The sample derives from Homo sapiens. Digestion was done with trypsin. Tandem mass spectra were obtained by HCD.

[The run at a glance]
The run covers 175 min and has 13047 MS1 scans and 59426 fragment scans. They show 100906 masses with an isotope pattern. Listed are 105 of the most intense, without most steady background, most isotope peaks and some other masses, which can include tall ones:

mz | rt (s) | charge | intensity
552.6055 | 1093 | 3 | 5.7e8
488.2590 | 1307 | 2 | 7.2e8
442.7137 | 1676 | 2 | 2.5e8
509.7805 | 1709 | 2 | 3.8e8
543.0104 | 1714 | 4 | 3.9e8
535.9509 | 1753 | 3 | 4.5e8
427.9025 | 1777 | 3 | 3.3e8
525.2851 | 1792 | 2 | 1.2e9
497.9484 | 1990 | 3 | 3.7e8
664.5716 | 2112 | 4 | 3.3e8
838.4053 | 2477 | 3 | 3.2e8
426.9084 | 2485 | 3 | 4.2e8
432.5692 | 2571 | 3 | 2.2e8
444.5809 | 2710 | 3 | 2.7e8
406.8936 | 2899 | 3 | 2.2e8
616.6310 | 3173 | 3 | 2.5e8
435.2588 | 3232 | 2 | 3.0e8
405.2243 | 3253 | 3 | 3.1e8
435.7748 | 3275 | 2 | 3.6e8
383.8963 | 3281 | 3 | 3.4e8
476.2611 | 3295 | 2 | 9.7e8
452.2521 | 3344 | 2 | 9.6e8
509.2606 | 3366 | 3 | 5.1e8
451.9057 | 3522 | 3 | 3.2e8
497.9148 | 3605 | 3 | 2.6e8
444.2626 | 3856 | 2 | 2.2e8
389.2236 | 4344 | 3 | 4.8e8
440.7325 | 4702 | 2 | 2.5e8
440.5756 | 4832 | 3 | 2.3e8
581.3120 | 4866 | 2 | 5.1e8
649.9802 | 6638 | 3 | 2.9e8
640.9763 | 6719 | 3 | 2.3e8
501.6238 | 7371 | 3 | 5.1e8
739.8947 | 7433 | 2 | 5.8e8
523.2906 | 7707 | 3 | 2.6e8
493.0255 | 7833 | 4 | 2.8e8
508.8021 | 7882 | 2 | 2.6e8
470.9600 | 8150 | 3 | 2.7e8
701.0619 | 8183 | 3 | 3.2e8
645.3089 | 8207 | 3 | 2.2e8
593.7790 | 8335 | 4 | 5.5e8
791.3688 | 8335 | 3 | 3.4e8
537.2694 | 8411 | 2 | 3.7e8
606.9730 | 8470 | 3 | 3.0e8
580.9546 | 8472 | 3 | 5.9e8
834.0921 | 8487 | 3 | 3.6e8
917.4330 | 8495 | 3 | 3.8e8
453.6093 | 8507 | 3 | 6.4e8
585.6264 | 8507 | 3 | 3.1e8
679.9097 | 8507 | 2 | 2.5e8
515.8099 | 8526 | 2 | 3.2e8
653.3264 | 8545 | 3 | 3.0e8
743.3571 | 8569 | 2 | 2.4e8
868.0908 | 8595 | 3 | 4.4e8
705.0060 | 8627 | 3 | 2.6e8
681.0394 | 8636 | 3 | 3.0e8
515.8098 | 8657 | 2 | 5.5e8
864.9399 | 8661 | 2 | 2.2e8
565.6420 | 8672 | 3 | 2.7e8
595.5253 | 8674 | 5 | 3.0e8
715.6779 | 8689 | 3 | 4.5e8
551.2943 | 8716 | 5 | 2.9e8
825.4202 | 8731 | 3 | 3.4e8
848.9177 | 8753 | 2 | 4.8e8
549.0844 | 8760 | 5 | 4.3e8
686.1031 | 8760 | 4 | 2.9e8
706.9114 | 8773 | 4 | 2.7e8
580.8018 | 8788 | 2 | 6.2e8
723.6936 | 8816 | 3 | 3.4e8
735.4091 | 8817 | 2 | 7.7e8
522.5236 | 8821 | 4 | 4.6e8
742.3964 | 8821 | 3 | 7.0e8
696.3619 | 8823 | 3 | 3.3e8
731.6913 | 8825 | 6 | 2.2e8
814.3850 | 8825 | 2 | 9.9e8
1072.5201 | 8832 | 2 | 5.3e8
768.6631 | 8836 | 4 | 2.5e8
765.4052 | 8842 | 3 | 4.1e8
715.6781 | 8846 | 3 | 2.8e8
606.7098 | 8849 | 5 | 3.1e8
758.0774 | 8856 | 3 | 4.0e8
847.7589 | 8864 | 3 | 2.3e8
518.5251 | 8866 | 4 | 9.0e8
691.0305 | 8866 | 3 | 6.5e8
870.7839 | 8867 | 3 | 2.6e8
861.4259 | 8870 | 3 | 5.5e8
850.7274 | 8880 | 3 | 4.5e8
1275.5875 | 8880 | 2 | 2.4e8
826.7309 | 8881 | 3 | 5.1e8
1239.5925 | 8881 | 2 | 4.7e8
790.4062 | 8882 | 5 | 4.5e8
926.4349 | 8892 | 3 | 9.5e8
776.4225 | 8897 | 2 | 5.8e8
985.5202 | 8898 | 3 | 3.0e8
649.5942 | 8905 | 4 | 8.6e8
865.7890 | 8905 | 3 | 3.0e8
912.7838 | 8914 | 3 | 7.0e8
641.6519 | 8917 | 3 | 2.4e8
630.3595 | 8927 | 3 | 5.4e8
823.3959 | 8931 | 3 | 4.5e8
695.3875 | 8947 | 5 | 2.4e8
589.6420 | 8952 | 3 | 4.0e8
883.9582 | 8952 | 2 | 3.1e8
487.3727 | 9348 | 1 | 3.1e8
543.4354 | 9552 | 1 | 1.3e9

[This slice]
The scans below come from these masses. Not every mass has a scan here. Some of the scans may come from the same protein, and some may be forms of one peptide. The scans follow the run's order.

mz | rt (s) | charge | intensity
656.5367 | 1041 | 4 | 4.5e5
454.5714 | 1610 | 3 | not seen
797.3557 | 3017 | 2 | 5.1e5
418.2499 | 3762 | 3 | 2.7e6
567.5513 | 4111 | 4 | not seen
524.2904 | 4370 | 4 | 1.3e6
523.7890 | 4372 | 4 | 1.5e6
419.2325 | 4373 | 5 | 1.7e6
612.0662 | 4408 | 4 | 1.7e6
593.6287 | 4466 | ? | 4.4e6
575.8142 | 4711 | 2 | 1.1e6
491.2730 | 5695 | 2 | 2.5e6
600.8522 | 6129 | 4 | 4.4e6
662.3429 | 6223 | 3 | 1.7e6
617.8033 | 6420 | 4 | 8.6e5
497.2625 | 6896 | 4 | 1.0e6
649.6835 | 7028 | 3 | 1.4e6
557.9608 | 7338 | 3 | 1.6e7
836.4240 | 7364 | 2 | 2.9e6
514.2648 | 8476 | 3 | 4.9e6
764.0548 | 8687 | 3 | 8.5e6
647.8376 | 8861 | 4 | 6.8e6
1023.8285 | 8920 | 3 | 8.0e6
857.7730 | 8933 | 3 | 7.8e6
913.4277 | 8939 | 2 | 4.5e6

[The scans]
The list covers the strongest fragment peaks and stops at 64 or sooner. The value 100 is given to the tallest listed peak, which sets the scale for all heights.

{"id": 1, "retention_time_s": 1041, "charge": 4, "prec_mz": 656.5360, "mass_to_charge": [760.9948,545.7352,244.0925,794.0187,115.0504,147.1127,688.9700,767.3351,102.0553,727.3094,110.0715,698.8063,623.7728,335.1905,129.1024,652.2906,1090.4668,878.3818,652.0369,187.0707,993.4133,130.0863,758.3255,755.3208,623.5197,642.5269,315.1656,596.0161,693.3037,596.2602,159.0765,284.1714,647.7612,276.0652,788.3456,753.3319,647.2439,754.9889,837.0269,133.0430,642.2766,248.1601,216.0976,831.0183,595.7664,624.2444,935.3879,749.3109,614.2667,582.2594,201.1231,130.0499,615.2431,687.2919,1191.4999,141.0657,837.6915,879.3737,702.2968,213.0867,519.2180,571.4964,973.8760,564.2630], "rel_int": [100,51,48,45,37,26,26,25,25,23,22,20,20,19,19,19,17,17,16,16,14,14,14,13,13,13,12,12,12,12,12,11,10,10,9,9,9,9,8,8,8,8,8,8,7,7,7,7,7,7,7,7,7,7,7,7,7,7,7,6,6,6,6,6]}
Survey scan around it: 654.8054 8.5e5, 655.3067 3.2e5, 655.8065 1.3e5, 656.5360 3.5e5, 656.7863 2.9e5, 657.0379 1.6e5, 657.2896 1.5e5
ID: GGEVTDHSVRDQDHPDGQENDSTK - 0.99
Interpreted peaks:
Imm-E 102.0553
Imm-H 110.0715
b2 115.0504
y1-18 129.1024
y1-17 130.0863
y1 147.1127
internal GE-28 159.0765
internal GE 187.0707
internal VT 201.1231
internal PD 213.0867
a3 216.0976
b3 244.0925
y2 248.1601
y3 335.1905
y10(2+) 545.7352
y5 564.2630
y21(4+) 595.7664
y21(4+) iso1 596.0161
y11(2+) 614.2667
y23(4+) 642.2766
y23(4+) iso1 642.5269
precursor-18(4+) 652.0369
precursor-18(4+) iso1 652.2906
b19(3+) 687.2919
y18(3+) 688.9700
y6 693.3037
b13(2+) 698.8063
y19(3+) 727.3094
b14-18(2+) 758.3255
y20(3+) 760.9948
b14(2+) 767.3351
y21(3+) 794.0187
y22(3+) 837.0269
y8 878.3818
y9 993.4133
y10 1090.4668

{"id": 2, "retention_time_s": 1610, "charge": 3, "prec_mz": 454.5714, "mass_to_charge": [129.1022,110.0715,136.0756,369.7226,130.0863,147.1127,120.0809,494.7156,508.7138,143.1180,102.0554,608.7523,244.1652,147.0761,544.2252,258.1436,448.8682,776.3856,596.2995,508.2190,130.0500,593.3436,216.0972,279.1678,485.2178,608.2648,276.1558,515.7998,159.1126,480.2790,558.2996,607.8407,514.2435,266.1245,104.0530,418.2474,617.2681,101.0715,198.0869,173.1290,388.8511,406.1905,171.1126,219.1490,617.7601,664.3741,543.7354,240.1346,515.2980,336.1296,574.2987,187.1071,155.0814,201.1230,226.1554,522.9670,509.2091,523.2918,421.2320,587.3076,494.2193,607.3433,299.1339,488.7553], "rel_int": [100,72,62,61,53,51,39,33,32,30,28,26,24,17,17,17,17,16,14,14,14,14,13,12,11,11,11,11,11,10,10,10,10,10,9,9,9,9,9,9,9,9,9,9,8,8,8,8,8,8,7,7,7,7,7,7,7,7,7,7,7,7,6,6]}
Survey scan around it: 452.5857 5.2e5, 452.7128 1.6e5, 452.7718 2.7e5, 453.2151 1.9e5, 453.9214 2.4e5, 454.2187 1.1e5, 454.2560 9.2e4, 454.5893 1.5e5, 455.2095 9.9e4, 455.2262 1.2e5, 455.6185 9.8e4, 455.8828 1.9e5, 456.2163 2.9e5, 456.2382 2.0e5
ID: GLSQTVSQEERK - 0.90
Interpreted peaks:
Imm-Q 101.0715
Imm-E 102.0554
y1-18 129.1022
y1-17 130.0863
a2 143.1180
y1 147.1127
b2 171.1126
b3-18 240.1346
b3 258.1436
y8(2+) 488.7553
y10(2+) 596.2995
y6 776.3856

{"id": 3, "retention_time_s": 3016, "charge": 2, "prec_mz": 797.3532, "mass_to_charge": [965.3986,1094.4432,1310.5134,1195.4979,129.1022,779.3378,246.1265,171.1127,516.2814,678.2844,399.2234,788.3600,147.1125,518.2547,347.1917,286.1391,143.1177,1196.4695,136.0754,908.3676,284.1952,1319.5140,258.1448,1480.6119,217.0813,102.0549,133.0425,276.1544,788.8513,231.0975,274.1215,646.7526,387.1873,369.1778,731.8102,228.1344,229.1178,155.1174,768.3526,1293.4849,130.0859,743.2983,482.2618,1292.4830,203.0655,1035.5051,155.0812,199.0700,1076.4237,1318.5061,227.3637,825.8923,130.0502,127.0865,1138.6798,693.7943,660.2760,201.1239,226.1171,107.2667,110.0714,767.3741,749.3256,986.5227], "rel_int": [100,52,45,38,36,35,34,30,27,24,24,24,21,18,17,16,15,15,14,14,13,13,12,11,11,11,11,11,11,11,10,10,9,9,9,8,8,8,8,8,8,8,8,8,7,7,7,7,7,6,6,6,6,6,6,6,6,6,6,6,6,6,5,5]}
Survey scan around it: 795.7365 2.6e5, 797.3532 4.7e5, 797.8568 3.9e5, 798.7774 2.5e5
ID: IGLDTEGETC(cam)GNAEK - 0.99
Interpreted peaks:
Imm-E 102.0549
y1-18 129.1022
y1-17 130.0859
Imm-C(cam) 133.0425
a2 143.1177
y1 147.1125
b2 171.1127
internal DT-18 199.0700
internal LD-28 201.1239
internal DT 217.0813
internal LD 229.1178
internal TE 231.0975
y2-18 258.1448
y2 276.1544
b3 284.1952
internal GLD 286.1391
y3 347.1917
internal GLDT 387.1873
b4 399.2234
b5-18 482.2618
y5 518.2547
y12-18(2+) 646.7526
y6-18 660.2760
y6 678.2844
y14-18(2+) 731.8102
y7 779.3378
precursor-18(2+) 788.3600
precursor-17(2+) 788.8513
y8 908.3676
y9 965.3986
y10-18 1076.4237
y10 1094.4432
y11 1195.4979
y12-17 1293.4849
y12 1310.5134
y14 1480.6119

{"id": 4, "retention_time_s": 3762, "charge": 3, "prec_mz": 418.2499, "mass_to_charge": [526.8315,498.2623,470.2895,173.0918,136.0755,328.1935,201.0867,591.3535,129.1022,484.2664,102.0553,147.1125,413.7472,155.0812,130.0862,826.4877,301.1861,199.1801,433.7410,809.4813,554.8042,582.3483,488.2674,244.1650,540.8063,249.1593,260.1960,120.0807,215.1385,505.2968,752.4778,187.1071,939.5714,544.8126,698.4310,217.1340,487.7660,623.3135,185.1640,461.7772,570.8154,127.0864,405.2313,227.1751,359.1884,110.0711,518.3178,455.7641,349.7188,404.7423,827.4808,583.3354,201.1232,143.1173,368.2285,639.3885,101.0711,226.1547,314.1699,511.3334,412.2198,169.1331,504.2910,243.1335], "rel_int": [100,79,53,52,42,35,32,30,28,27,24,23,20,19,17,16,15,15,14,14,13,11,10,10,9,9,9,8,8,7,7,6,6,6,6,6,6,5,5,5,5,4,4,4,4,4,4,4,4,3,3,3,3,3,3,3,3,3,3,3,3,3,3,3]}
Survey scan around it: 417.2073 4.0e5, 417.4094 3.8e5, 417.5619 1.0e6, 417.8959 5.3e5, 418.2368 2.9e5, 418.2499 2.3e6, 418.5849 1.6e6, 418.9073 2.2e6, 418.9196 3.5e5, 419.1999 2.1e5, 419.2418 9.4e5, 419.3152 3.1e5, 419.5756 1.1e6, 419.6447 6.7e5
ID: AEIIQRLQGPK - 0.99
Interpreted peaks:
Imm-Q 101.0711
Imm-E 102.0553
internal GP-28 127.0864
y1-18 129.1022
y1-17 130.0862
y1 147.1125
internal GP 155.0812
a2 173.0918
internal II-28 199.1801
b2 201.0867
internal EI-28 215.1385
y2-18 226.1547
internal II 227.1751
internal EI 243.1335
y2 244.1650
y3 301.1861
b3 314.1699
y6(2+) 349.7188
y7-17(2+) 405.2313
y4-17 412.2198
y7(2+) 413.7472
y8-17(2+) 461.7772
y8(2+) 470.2895
b9(2+) 505.2968
internal IIQR 511.3334
y9-17(2+) 518.3178
y9(2+) 526.8315
b10-18(2+) 544.8126
y10-18(2+) 582.3483
y10(2+) 591.3535
y6 698.4310
y7 826.4877
y8 939.5714

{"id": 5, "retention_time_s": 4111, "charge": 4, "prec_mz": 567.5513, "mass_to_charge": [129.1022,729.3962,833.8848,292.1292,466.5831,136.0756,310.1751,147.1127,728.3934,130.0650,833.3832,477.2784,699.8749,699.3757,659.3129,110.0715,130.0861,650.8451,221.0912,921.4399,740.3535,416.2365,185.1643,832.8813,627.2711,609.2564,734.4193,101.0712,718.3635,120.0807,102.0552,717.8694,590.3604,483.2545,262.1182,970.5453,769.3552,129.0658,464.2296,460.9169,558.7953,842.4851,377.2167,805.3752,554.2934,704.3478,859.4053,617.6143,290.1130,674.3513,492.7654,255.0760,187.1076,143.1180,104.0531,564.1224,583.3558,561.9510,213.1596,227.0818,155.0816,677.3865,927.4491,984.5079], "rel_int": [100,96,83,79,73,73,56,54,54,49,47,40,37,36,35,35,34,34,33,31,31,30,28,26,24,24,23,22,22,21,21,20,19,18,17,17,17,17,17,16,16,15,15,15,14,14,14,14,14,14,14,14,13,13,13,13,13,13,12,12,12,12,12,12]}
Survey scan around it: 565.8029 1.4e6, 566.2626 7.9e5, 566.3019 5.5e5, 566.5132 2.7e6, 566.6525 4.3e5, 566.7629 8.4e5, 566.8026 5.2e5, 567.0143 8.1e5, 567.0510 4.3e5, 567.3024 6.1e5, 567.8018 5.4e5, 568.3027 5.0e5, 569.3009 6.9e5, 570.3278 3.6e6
ID: not identified

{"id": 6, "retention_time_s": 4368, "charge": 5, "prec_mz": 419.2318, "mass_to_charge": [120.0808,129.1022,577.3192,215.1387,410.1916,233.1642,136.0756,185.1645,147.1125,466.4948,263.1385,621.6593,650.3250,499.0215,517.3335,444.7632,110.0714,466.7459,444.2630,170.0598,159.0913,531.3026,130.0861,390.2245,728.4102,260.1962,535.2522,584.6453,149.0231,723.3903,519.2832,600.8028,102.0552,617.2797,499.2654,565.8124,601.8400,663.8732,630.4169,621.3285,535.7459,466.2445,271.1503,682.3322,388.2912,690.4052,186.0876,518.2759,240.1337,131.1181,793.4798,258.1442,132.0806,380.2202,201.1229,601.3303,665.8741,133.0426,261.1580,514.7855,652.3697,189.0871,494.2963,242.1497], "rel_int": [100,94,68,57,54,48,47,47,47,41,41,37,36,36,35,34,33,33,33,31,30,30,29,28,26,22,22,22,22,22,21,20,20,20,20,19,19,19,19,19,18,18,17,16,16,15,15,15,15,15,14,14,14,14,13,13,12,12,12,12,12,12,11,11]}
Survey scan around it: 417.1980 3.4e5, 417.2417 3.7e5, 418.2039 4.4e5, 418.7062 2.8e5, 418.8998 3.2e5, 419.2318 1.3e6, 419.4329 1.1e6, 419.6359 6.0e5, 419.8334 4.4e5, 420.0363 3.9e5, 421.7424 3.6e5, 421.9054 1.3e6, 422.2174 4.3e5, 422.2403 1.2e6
ID: VLQC(cam)HKPVHAEYLEKLK - 0.99
Interpreted peaks:
Imm-E 102.0552
Imm-H 110.0714
y1-18 129.1022
y1-17 130.0861
Imm-C(cam) 133.0426
Imm-Y 136.0756
y1 147.1125
a2 185.1645
y2 260.1962
y3 388.2912
y4 517.3335
y13(3+) 531.3026
y9(2+) 565.8124
y14(3+) 584.6453
y5 630.4169
y11(2+) 663.8732
y6 793.4798

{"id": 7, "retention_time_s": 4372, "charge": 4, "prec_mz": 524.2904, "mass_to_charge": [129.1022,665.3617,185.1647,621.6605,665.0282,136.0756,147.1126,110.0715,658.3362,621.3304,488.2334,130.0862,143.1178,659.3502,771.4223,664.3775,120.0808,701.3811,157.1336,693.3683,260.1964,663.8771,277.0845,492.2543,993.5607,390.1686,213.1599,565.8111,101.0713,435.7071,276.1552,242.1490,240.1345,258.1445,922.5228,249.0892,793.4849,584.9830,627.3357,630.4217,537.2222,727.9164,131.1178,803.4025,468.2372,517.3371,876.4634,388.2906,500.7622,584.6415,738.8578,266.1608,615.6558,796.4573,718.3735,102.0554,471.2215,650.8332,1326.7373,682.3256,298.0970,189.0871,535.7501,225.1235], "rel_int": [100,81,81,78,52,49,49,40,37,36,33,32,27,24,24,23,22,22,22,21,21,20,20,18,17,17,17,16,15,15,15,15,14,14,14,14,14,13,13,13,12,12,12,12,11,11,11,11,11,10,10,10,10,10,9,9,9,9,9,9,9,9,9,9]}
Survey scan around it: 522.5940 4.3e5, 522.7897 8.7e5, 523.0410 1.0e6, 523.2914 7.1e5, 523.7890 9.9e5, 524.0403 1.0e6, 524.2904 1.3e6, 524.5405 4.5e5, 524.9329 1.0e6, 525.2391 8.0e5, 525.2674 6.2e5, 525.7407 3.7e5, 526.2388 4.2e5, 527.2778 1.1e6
ID: VLQC(cam)HKPVHAEYLEKLK at M+2 - 0.99
Interpreted peaks:
Imm-Q 101.0713
Imm-E 102.0554
Imm-H 110.0715
y1-18 129.1022
y1-17 130.0862
Imm-Y 136.0756
y1 147.1126
a2 185.1647
b2 213.1599
y2 260.1964
y3 388.2906
y4 517.3371
y9(2+) 565.8111
y14(3+) 584.6415
y15(3+) 627.3357
y5 630.4217
y11(2+) 663.8771
y11(2+) iso1 664.3775
y16(3+) 665.0282
y16(3+) iso1 665.3617
y12(2+) 727.9164
y6 793.4849
y13(2+) 796.4573
y14(2+) 876.4634
y7 922.5228
y8 993.5607
y11 1326.7373

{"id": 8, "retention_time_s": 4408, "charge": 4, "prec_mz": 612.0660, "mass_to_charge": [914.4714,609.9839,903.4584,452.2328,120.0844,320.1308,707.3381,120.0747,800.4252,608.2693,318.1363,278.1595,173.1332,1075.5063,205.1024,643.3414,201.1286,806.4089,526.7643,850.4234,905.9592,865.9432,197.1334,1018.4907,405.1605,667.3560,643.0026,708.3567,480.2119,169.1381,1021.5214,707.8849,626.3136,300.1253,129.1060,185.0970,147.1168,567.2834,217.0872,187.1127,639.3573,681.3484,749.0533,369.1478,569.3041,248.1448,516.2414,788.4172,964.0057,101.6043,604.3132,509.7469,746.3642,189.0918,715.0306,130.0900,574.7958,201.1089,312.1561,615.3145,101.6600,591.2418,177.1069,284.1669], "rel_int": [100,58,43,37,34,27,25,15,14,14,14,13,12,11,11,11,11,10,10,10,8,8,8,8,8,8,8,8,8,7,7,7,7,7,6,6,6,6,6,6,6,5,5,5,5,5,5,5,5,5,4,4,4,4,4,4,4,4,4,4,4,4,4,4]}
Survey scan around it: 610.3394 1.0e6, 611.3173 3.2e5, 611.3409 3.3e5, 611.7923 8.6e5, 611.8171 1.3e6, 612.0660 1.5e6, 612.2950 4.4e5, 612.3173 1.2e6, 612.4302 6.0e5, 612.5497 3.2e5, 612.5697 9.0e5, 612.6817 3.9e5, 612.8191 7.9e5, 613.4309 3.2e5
ID: ISTTDVPMGQHNFQNRTLRTK at M+1 - 0.90
Interpreted peaks:
internal DVP 312.1561
internal STTD 405.1605
y15(3+) 609.9839
y10(2+) 639.3573
y16(3+) 643.0026
y16(3+) iso1 643.3414
y17(3+) 681.3484
y11(2+) 707.8849
y18(3+) 715.0306
y13(2+) 800.4252
y14(2+) 865.9432
y15-17(2+) 905.9592
y15(2+) 914.4714
y16(2+) 964.0057
y17(2+) 1021.5214

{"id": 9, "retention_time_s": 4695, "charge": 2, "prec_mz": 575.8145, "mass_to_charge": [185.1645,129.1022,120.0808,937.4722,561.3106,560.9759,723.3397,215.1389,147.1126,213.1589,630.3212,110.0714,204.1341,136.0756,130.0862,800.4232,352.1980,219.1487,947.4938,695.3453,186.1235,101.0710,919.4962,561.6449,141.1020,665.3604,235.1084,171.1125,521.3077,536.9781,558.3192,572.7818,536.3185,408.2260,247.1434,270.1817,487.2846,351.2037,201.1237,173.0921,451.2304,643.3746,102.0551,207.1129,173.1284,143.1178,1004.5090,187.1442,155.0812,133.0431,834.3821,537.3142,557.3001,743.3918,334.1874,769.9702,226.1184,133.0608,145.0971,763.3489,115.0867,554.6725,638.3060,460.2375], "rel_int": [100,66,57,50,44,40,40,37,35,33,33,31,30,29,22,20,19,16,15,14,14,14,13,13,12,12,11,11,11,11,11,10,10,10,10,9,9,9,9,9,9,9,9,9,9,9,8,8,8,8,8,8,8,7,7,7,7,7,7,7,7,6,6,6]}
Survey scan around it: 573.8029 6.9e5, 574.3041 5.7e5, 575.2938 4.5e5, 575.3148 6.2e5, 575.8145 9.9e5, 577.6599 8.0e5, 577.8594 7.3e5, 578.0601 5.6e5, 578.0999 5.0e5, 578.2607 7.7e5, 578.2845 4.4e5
ID: RASLSDIGFGK - 0.99
Interpreted peaks:
Imm-F 120.0808
y1-18 129.1022
y1-17 130.0862
y1 147.1126
y2-18 186.1235
y2 204.1341
y3 351.2037
y4 408.2260
y5 521.3077
b6 630.3212
b8 800.4232
a9 919.4962
b9 947.4938
b10 1004.5090

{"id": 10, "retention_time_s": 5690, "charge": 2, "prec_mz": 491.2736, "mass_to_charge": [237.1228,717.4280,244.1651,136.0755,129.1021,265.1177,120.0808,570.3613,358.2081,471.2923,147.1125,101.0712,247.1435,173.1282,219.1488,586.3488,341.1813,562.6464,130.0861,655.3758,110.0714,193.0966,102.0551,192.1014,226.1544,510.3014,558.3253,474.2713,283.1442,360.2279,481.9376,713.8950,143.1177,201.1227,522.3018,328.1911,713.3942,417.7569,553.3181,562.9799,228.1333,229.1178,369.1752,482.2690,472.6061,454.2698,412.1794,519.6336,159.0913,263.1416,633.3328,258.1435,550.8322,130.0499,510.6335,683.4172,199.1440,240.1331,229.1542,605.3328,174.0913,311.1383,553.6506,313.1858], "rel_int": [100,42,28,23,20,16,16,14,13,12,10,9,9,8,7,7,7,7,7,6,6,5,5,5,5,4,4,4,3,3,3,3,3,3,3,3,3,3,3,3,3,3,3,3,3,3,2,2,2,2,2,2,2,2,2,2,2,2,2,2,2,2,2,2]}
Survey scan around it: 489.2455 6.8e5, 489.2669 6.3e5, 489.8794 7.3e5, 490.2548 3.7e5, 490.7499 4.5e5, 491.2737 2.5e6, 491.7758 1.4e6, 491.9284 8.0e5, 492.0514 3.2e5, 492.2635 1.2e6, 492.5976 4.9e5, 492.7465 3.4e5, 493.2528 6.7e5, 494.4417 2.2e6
ID: TYFVINPK - 0.99
Interpreted peaks:
Imm-F 120.0808
y1-18 129.1021
y1-17 130.0861
Imm-Y 136.0755
y1 147.1125
internal FV-28 219.1488
y2-18 226.1544
internal IN 228.1333
a2 237.1228
y2 244.1651
internal FV 247.1435
b2 265.1177
internal YF-28 283.1442
internal YF 311.1383
y3-17 341.1813
y3 358.2081
internal FVI 360.2279
y4-17 454.2698
y4 471.2923
internal FVIN 474.2713
precursor-18(2+) 482.2690
y5 570.3613
y6 717.4280

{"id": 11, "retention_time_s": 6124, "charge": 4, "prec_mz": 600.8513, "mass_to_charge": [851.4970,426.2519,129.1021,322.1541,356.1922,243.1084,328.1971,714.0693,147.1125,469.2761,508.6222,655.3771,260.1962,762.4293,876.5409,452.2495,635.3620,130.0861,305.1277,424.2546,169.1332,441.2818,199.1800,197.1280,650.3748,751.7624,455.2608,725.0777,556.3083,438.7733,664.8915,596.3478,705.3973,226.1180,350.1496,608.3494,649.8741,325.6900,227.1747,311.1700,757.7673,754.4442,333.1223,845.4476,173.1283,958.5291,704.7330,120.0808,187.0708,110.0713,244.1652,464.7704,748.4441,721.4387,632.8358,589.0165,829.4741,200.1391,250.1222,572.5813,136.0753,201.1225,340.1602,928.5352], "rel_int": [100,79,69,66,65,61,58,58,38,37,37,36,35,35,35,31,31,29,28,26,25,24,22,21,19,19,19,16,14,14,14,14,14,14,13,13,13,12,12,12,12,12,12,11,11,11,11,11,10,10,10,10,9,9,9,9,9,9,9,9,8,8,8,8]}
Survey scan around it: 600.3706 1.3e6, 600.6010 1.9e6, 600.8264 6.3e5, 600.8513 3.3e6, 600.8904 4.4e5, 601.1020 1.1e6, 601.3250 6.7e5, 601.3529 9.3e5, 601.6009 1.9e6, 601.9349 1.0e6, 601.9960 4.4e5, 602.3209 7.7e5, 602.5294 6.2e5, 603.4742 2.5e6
ID: ILHRDLKPQNLLINERGELK at M+1 - 0.99
Interpreted peaks:
Imm-H 110.0713
y1-18 129.1021
y1-17 130.0861
y1 147.1125
a2 199.1800
b2 227.1747
y2 260.1962
internal PQN 340.1602
internal QNL 356.1922
b7(2+) 438.7733
internal QNLL 469.2761
y13(3+) 508.6222
y15(3+) 589.0165
precursor-17(4+) 596.3478
b10(2+) 608.3494
b5 635.3620
y11(2+) 649.8741
y11(2+) iso1 650.3748
b11(2+) 664.8915
b18(3+) 714.0693
b12(2+) 721.4387
y18(3+) 725.0777
b6 748.4441
b19(3+) 751.7624
y13(2+) 762.4293
y7 845.4476
b7 876.5409
y8 958.5291

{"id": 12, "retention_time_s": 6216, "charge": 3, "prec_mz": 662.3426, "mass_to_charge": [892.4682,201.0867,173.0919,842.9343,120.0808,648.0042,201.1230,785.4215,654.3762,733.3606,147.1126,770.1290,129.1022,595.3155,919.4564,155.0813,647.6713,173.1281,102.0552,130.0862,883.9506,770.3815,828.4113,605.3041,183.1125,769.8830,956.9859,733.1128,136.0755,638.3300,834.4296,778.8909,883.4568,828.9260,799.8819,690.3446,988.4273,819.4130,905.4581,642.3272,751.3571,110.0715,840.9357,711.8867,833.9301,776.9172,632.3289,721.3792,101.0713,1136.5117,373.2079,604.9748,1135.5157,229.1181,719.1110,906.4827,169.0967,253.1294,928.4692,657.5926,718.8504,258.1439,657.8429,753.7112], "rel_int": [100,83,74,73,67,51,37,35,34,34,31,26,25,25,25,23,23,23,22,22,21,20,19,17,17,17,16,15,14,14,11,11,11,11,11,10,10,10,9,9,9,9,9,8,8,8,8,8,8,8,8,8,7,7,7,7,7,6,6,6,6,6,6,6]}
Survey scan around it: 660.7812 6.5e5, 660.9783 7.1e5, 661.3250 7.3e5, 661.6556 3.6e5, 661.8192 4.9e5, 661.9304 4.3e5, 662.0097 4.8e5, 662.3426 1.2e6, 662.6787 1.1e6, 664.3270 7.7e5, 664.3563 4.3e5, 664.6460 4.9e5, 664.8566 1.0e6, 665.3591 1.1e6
ID: AEVDFDGRVVTRSYLEK at M+1 - 0.90
Interpreted peaks:
Imm-E 102.0552
Imm-F 120.0808
y1-18 129.1022
y1-17 130.0862
Imm-Y 136.0755
y1 147.1126
a2 173.0919
internal VT-28 173.1281
internal VT-18 183.1125
b2 201.0867
internal VT 201.1230
internal EV 229.1181
y2-18 258.1439
y15(3+) 595.3155
y16(3+) 638.3300
y11(2+) 654.3762
y12(2+) 711.8867
y13(2+) 785.4215
y14-18(2+) 833.9301
y14-17(2+) 834.4296
y14(2+) 842.9343
y15-18(2+) 883.4568
y15-17(2+) 883.9506
y15(2+) 892.4682
b16(2+) 919.4564
y16(2+) 956.9859

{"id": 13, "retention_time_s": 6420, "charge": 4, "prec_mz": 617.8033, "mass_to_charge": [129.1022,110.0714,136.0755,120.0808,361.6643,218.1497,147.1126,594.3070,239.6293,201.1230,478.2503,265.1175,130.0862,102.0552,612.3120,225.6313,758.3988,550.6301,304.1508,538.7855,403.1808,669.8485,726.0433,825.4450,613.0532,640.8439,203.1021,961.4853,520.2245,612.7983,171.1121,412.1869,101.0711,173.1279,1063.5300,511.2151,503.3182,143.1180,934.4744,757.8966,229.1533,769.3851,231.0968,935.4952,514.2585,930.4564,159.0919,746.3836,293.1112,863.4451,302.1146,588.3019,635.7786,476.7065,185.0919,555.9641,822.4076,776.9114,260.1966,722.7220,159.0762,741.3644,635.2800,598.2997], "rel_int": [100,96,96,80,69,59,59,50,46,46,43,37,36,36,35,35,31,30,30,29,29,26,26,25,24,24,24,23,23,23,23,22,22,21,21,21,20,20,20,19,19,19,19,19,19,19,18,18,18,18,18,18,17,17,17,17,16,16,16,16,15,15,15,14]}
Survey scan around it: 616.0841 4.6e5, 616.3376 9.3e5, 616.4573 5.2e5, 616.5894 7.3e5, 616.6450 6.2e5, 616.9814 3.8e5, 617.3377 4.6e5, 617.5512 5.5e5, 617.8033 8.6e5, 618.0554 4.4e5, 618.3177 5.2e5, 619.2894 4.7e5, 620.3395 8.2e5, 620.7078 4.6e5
ID: RSPHEDTESFTVYLRSDVEAK at M+2 - 0.90
Interpreted peaks:
Imm-E 102.0552
Imm-H 110.0714
Imm-F 120.0808
y1-18 129.1022
y1-17 130.0862
Imm-Y 136.0755
y1 147.1126
internal SP 185.0919
y2-17 201.1230
b5(3+) 203.1021
y2 218.1497
internal TE 231.0968
b4(2+) 239.6293
b5(2+) 304.1508
b6(2+) 361.6643
b7-18(2+) 403.1808
b7(2+) 412.1869
b8(2+) 476.7065
b4 478.2503
b9-18(2+) 511.2151
b9(2+) 520.2245
precursor-18(4+) 612.7983
precursor-18(4+) iso1 613.0532
b11-18(2+) 635.2800
b11-18(2+) iso1 635.7786
y11(2+) 640.8439
y13(2+) 757.8966
y13(2+) iso1 758.3988
y14(2+) 822.4076
y16(2+) 930.4564
y9-17 1063.5300

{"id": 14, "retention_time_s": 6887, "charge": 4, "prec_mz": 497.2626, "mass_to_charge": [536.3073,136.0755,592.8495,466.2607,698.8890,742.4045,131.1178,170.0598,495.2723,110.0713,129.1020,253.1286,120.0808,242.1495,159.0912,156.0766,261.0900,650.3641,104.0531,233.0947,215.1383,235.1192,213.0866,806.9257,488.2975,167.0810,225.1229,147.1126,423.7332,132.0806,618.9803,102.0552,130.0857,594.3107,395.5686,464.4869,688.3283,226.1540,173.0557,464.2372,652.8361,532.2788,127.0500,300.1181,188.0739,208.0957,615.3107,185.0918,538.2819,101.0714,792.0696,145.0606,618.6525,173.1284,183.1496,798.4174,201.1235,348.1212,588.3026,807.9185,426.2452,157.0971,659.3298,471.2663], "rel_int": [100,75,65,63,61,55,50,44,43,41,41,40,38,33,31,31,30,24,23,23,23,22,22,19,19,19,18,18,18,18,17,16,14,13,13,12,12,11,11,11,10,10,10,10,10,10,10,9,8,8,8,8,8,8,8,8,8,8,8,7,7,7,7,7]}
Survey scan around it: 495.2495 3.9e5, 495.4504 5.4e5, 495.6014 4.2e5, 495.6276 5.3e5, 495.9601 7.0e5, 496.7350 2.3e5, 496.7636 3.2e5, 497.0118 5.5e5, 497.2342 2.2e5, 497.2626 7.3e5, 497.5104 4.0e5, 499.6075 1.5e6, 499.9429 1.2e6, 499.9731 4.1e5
ID: LQMESPDLPKPLSRMSR at M+1 - 0.99
Interpreted peaks:
Imm-Q 101.0714
Imm-E 102.0552
Imm-M 104.0531
b2-17 225.1229
b2 242.1495
internal SPD 300.1181
internal MES 348.1212
y10(3+) 395.5686
y7(2+) 423.7332
y12(3+) 466.2607
y13(3+) 495.2723
y9(2+) 536.3073
y14(3+) 538.2819
y10(2+) 592.8495
y11(2+) 650.3641
y12(2+) 698.8890
y13(2+) 742.4045
y14-17(2+) 798.4174
y14(2+) 806.9257

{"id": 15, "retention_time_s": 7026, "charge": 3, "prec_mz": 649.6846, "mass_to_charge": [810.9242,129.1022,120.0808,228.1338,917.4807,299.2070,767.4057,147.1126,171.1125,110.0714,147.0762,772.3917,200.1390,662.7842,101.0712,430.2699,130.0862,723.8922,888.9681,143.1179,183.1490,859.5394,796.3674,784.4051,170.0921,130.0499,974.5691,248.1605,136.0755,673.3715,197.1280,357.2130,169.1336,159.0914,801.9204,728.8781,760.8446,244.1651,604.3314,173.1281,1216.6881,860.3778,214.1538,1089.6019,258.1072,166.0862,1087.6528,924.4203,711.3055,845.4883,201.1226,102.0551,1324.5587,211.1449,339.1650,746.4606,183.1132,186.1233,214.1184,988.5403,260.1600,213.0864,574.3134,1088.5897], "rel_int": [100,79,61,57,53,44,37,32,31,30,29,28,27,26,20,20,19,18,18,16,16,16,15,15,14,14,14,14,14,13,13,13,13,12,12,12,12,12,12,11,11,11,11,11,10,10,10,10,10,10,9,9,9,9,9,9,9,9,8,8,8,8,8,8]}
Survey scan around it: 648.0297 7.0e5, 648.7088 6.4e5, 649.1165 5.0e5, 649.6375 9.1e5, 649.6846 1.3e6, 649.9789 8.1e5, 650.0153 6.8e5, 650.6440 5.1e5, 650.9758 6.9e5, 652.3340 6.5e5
ID: LGGVSSTEELDIRTLQTK - 0.99
Interpreted peaks:
Imm-Q 101.0712
Imm-E 102.0551
y1-18 129.1022
y1-17 130.0862
a2 143.1179
y1 147.1126
b2 171.1125
a3 200.1390
internal GGV 214.1184
b3 228.1338
y2 248.1605
y7(2+) 430.2699
y11(2+) 673.3715
y12(2+) 723.8922
y13(2+) 767.4057
y14-18(2+) 801.9204
y14(2+) 810.9242
y7 859.5394
y16(2+) 888.9681
y17(2+) 917.4807
y8 974.5691
y9 1087.6528
y10 1216.6881

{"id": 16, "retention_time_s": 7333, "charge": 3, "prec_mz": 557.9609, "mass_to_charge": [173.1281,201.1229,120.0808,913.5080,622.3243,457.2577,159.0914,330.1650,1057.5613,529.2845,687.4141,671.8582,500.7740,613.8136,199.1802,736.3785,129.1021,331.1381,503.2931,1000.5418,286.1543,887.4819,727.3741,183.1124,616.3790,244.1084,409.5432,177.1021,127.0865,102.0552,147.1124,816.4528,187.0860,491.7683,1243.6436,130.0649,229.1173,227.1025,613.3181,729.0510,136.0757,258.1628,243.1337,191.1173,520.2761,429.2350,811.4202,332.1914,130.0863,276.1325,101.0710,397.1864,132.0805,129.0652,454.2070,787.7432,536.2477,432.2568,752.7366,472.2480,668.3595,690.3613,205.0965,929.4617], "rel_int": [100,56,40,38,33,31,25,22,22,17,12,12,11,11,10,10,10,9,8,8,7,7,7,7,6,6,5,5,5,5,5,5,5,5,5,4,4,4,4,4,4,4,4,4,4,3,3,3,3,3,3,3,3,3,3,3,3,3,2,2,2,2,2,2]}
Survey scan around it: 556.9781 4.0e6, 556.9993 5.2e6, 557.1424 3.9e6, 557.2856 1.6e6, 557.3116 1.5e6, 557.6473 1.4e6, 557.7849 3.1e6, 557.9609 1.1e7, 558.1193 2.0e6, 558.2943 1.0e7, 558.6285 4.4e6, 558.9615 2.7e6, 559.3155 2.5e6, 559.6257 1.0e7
ID: SLEVWGSPEALAREK - 0.99
Interpreted peaks:
Imm-E 102.0552
y1-18 129.1021
y1-17 130.0863
y1 147.1124
Imm-W 159.0914
a2 173.1281
b2-18 183.1124
b2 201.1229
internal PE 227.1025
internal EV 229.1173
internal LE 243.1337
internal WG 244.1084
internal VW 286.1543
b3 330.1650
internal WGS 331.1381
b4 429.2350
y3 432.2568
y8(2+) 457.2577
y9-18(2+) 491.7683
y9(2+) 500.7740
y4 503.2931
y10-18(2+) 520.2761
y10(2+) 529.2845
y11-18(2+) 613.3181
y11-17(2+) 613.8136
y5 616.3790
y11(2+) 622.3243
y12(2+) 671.8582
y6 687.4141
y13-18(2+) 727.3741
y13(2+) 736.3785
y7 816.4528
y8 913.5080
y9 1000.5418
y10 1057.5613
y11 1243.6436

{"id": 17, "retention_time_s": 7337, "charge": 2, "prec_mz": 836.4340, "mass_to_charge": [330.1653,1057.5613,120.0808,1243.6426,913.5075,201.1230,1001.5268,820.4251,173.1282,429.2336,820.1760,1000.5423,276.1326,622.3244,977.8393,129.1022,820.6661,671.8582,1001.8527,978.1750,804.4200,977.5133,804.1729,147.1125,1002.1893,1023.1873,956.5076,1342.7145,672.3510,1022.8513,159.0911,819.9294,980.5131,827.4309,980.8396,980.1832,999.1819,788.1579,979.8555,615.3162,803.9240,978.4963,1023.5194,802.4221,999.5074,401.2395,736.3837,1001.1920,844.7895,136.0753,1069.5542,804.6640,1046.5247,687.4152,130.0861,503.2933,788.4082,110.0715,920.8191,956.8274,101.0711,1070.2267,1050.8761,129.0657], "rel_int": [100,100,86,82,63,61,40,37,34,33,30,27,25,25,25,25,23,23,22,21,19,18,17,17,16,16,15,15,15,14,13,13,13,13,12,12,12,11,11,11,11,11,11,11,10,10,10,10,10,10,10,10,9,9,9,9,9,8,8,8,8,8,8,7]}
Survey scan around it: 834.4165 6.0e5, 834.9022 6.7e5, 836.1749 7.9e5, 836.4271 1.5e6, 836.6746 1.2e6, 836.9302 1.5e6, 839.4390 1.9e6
Same neutral mass as scan 16, at another charge and at about the same time. The peaks in common include that scan's y6, y8, y9, y10, y11, y11(2+), y12(2+) and y13(2+).
ID: SLEVWGSPEALAREK - 0.99
Interpreted peaks:
y1-18 129.1022
y1-17 130.0861
y1 147.1125
Imm-W 159.0911
a2 173.1282
b2 201.1230
b3 330.1653
a4 401.2395
b4 429.2336
y4 503.2933
b5 615.3162
y11(2+) 622.3244
y12(2+) 671.8582
y6 687.4152
y13(2+) 736.3837
precursor-18(2+) 827.4309
y8 913.5075
y9 1000.5423
y10 1057.5613
y11 1243.6426
y12 1342.7145

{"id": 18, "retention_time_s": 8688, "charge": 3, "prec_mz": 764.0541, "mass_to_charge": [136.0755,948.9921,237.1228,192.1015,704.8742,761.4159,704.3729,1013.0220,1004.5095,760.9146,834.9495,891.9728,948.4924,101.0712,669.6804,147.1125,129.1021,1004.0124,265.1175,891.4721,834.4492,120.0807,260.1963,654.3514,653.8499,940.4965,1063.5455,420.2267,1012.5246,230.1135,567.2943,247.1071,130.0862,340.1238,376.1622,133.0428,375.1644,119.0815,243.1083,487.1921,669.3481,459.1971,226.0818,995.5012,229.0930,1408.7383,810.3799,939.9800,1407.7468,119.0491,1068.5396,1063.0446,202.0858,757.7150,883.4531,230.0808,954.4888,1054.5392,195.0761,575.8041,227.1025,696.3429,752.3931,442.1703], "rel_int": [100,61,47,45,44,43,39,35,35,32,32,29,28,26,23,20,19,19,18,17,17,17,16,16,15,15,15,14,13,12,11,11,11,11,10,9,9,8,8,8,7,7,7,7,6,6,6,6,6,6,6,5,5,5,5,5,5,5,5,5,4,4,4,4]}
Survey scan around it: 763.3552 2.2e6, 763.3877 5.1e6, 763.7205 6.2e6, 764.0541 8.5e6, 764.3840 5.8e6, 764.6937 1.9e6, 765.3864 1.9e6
ID: YTQNNFITGVRAINEFC(cam)LK at M+2 - 0.98
Interpreted peaks:
Imm-Q 101.0712
Imm-F 120.0807
y1-18 129.1021
y1-17 130.0862
Imm-C(cam) 133.0428
Imm-Y 136.0755
y1 147.1125
internal NN 229.0930
internal TQ 230.1135
a2 237.1228
internal QN 243.1083
b2-18 247.1071
y2 260.1963
b2 265.1175
b3-18 375.1644
internal NNF 376.1622
y3 420.2267
y4 567.2943
y9(2+) 575.8041
y11(2+) 653.8499
y11(2+) iso1 654.3514
y5 696.3429
y12(2+) 704.3729
y12(2+) iso1 704.8742
precursor-17(3+) 757.7150
y13(2+) 760.9146
y13(2+) iso1 761.4159
y6 810.3799
y14(2+) 834.4492
y14(2+) iso1 834.9495
y15(2+) 891.4721
y15(2+) iso1 891.9728
y16-17(2+) 939.9800
y16(2+) 948.4924
y16(2+) iso1 948.9921
y17-17(2+) 1004.0124
y17-17(2+) iso1 1004.5095
y17(2+) 1012.5246
y17(2+) iso1 1013.0220
y18-17(2+) 1054.5392
y18(2+) 1063.0446
y18(2+) iso1 1063.5455
y12 1407.7468
y12 iso1 1408.7383

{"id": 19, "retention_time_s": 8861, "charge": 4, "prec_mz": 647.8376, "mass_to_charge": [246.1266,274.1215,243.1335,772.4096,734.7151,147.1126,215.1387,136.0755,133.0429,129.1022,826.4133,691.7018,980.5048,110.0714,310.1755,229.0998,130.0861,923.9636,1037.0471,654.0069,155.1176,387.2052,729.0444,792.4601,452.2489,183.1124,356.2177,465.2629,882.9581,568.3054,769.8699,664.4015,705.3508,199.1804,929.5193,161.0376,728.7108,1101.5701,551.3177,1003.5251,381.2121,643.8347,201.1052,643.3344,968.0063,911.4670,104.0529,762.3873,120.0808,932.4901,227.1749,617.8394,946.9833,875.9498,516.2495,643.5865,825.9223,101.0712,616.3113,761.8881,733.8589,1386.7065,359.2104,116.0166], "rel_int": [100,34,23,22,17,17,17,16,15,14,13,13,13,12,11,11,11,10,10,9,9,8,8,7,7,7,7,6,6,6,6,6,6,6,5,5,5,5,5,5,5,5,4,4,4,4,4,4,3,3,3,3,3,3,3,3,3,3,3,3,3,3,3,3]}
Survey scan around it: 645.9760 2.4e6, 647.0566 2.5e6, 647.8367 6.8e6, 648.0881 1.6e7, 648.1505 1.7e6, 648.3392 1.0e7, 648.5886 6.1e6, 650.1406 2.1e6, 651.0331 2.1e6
ID: C(cam)LIEILASRTNEQMHQLVAAYK - 0.99
Interpreted peaks:
Imm-Q 101.0712
Imm-M 104.0529
Imm-H 110.0714
y1-18 129.1022
y1-17 130.0861
a1 133.0429
Imm-Y 136.0755
y1 147.1126
internal LI-28 199.1804
internal IE-28 215.1387
internal LI 227.1749
internal IE 243.1335
a2 246.1266
b2 274.1215
y2 310.1755
internal LIE 356.2177
a3 359.2104
y3 381.2121
b3 387.2052
y4 452.2489
y8(2+) 465.2629
b4 516.2495
y5 551.3177
y16(3+) 616.3113
precursor-18(4+) 643.3344
precursor-17(4+) 643.5865
precursor-17(4+) iso1 643.8347
y17(3+) 654.0069
y6 664.4015
y18(3+) 691.7018
y19(3+) 734.7151
y20(3+) 772.4096
y7 792.4601
y16(2+) 923.9636
y8 929.5193
y17(2+) 980.5048
y18(2+) 1037.0471
y19(2+) 1101.5701

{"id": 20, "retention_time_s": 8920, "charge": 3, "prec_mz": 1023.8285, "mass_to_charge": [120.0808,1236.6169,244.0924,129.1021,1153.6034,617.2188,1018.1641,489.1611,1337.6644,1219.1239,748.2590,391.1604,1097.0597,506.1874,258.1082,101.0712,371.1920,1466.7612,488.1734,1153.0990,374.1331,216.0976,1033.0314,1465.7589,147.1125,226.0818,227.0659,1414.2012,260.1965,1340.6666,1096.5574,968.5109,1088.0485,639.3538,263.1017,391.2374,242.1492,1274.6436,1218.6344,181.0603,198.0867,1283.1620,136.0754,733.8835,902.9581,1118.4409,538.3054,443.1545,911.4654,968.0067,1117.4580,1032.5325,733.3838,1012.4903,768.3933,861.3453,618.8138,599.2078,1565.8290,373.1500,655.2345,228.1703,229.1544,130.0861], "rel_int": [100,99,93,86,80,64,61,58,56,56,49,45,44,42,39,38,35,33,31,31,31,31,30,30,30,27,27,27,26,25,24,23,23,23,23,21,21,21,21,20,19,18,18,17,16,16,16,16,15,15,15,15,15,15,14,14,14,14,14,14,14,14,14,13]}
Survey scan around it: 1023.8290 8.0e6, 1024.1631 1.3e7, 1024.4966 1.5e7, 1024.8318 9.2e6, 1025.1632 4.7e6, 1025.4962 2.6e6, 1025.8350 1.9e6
ID: QDFDQMLQEIQEVKTPEELETFMLK - 0.99
Interpreted peaks:
a1 101.0712
Imm-F 120.0808
y1-18 129.1021
y1-17 130.0861
y1 147.1125
a2 216.0976
b2-18 226.0818
b2-17 227.0659
internal VK 228.1703
internal LQ 242.1492
b2 244.0924
internal QE 258.1082
y2 260.1965
internal DF 263.1017
internal LQE 371.1920
b3-18 373.1500
b3-17 374.1331
b3 391.1604
y3 391.2374
b4-18 488.1734
b4-17 489.1611
b4 506.1874
y4 538.3054
b5-17 617.2188
y10(2+) 618.8138
y5 639.3538
y12(2+) 733.3838
y12(2+) iso1 733.8835
b6-17 748.2590
y6 768.3933
b7-17 861.3453
y15-17(2+) 902.9581
y15(2+) 911.4654
y16(2+) 968.0067
y16(2+) iso1 968.5109
precursor-17(3+) 1018.1641
y17(2+) 1032.5325
y17(2+) iso1 1033.0314
y18-17(2+) 1088.0485
y18(2+) 1096.5574
y18(2+) iso1 1097.0597
b9-18 1117.4580
b9-17 1118.4409
y19(2+) 1153.0990
y19(2+) iso1 1153.6034
y10 1236.6169
y11 1337.6644
y12 1465.7589
y12 iso1 1466.7612

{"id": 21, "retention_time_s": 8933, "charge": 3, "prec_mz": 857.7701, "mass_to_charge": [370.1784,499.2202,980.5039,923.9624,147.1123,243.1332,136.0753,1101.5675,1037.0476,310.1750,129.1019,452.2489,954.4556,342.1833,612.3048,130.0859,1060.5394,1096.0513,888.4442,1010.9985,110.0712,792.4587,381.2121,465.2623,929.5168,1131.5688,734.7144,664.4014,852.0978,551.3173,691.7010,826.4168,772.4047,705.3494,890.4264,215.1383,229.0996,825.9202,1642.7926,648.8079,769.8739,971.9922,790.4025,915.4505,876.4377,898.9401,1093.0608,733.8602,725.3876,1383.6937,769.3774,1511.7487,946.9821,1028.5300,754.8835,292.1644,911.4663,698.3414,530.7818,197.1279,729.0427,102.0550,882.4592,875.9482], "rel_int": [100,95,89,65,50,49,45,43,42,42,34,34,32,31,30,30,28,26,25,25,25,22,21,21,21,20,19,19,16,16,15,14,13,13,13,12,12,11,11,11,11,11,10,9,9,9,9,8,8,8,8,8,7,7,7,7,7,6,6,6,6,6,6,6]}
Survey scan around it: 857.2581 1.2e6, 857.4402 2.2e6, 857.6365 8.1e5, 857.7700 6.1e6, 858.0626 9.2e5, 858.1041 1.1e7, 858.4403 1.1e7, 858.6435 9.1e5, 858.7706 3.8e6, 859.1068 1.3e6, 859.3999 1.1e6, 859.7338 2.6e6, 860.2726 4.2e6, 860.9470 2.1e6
Relative to scan 19, this peptide measures about 17.03 Da lighter. Shared peaks include that scan's y8, y8(2+), y16(2+), y17(2+), y18(2+), y19(2+), y19(3+) and y20(3+). Shifted by that mass: that scan's b3 to 370.1784, b4 to 499.2202.
ID: C(pyrocam)LIEILASRTNEQMHQLVAAYK - 0.70; another sequence or form - 0.30
Interpreted peaks:
Imm-E 102.0550
Imm-H 110.0712
y1-18 129.1019
y1-17 130.0859
Imm-Y 136.0753
y1 147.1123
internal IE-28 215.1383
a2 229.0996
internal IE 243.1332
y2-18 292.1644
y2 310.1750
a3 342.1833
b3 370.1784
y3 381.2121
y4 452.2489
y8(2+) 465.2623
b4 499.2202
y9(2+) 530.7818
y5 551.3173
b5 612.3048
y6 664.4014
b6 725.3876
y19(3+) 734.7144
y20(3+) 772.4047
y7 792.4587
precursor-17(3+) 852.0978
y15(2+) 888.4442
b15(2+) 890.4264
y16-17(2+) 915.4505
y16(2+) 923.9624
y8 929.5168
b16(2+) 954.4556
y17-17(2+) 971.9922
y17(2+) 980.5039
b17(2+) 1010.9985
y18-17(2+) 1028.5300
y18(2+) 1037.0476
b18(2+) 1060.5394
y19-17(2+) 1093.0608
b19(2+) 1096.0513
y19(2+) 1101.5675
b20(2+) 1131.5688
b12 1383.6937
b13 1511.7487
b14 1642.7926

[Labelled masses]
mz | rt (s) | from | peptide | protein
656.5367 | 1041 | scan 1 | GGEVTDHSVRDQDHPDGQENDSTK | MACROD2
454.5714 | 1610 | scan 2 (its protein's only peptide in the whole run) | GLSQTVSQEERK | ARHGEF26 (rests on one peptide)
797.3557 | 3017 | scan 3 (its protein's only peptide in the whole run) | IGLDTEGETC(cam)GNAEK | Mgu (rests on one peptide)
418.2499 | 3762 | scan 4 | AEIIQRLQGPK | ADCY2
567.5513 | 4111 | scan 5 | not assigned | -
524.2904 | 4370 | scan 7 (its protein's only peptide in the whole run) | VLQC(cam)HKPVHAEYLEKLK at M+2 | NUDT4 (or a close relative) (rests on one peptide)
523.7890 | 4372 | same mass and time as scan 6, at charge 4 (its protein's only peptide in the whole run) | VLQC(cam)HKPVHAEYLEKLK | NUDT4 (or a close relative) (rests on one peptide)
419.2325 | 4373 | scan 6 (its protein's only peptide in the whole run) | VLQC(cam)HKPVHAEYLEKLK | NUDT4 (or a close relative) (rests on one peptide)
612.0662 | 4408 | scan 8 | ISTTDVPMGQHNFQNRTLRTK at M+1 | ADCY2
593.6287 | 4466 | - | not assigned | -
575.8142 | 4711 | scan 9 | RASLSDIGFGK | CDK18
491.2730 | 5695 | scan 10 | TYFVINPK | ADCY2
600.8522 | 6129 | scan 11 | ILHRDLKPQNLLINERGELK at M+1 | CDK18
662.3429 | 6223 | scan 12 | AEVDFDGRVVTRSYLEK at M+1 | SLC30A9
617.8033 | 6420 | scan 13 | RSPHEDTESFTVYLRSDVEAK at M+2 | SLC30A9
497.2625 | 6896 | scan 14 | LQMESPDLPKPLSRMSR at M+1 | CDK18
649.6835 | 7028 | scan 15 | LGGVSSTEELDIRTLQTK | RNF20
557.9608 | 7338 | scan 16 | SLEVWGSPEALAREK | SLC30A9
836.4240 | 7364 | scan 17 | SLEVWGSPEALAREK | SLC30A9
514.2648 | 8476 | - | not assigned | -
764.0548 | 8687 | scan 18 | YTQNNFITGVRAINEFC(cam)LK at M+2 | SLC30A9
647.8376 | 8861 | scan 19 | C(cam)LIEILASRTNEQMHQLVAAYK | ANXA6
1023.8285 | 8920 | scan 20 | QDFDQMLQEIQEVKTPEELETFMLK | SLC30A9
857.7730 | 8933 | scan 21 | C(pyrocam)LIEILASRTNEQMHQLVAAYK (uncertain) | ANXA6, if the peptide is right
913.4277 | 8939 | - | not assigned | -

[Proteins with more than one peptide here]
- Scans 4, 8 and 10: 3 peptides of Adenylate cyclase type 2 (ADCY2, Q08462). These scans cover residues 258-268, 460-467 and 523-543 of its 1091 residues.
- Scans 9, 11 and 14: 3 peptides of Cyclin-dependent kinase 18 (CDK18, Q07002). These scans cover residues 113-140 and 261-280 of its 474 residues.
- Scans 12, 13, 16, 17, 18 and 20: 5 peptides of Proton-coupled zinc antiporter SLC30A9, mitochondrial (SLC30A9, Q6PML9). These scans cover residues 125-143, 156-191 and 492-533 of its 568 residues.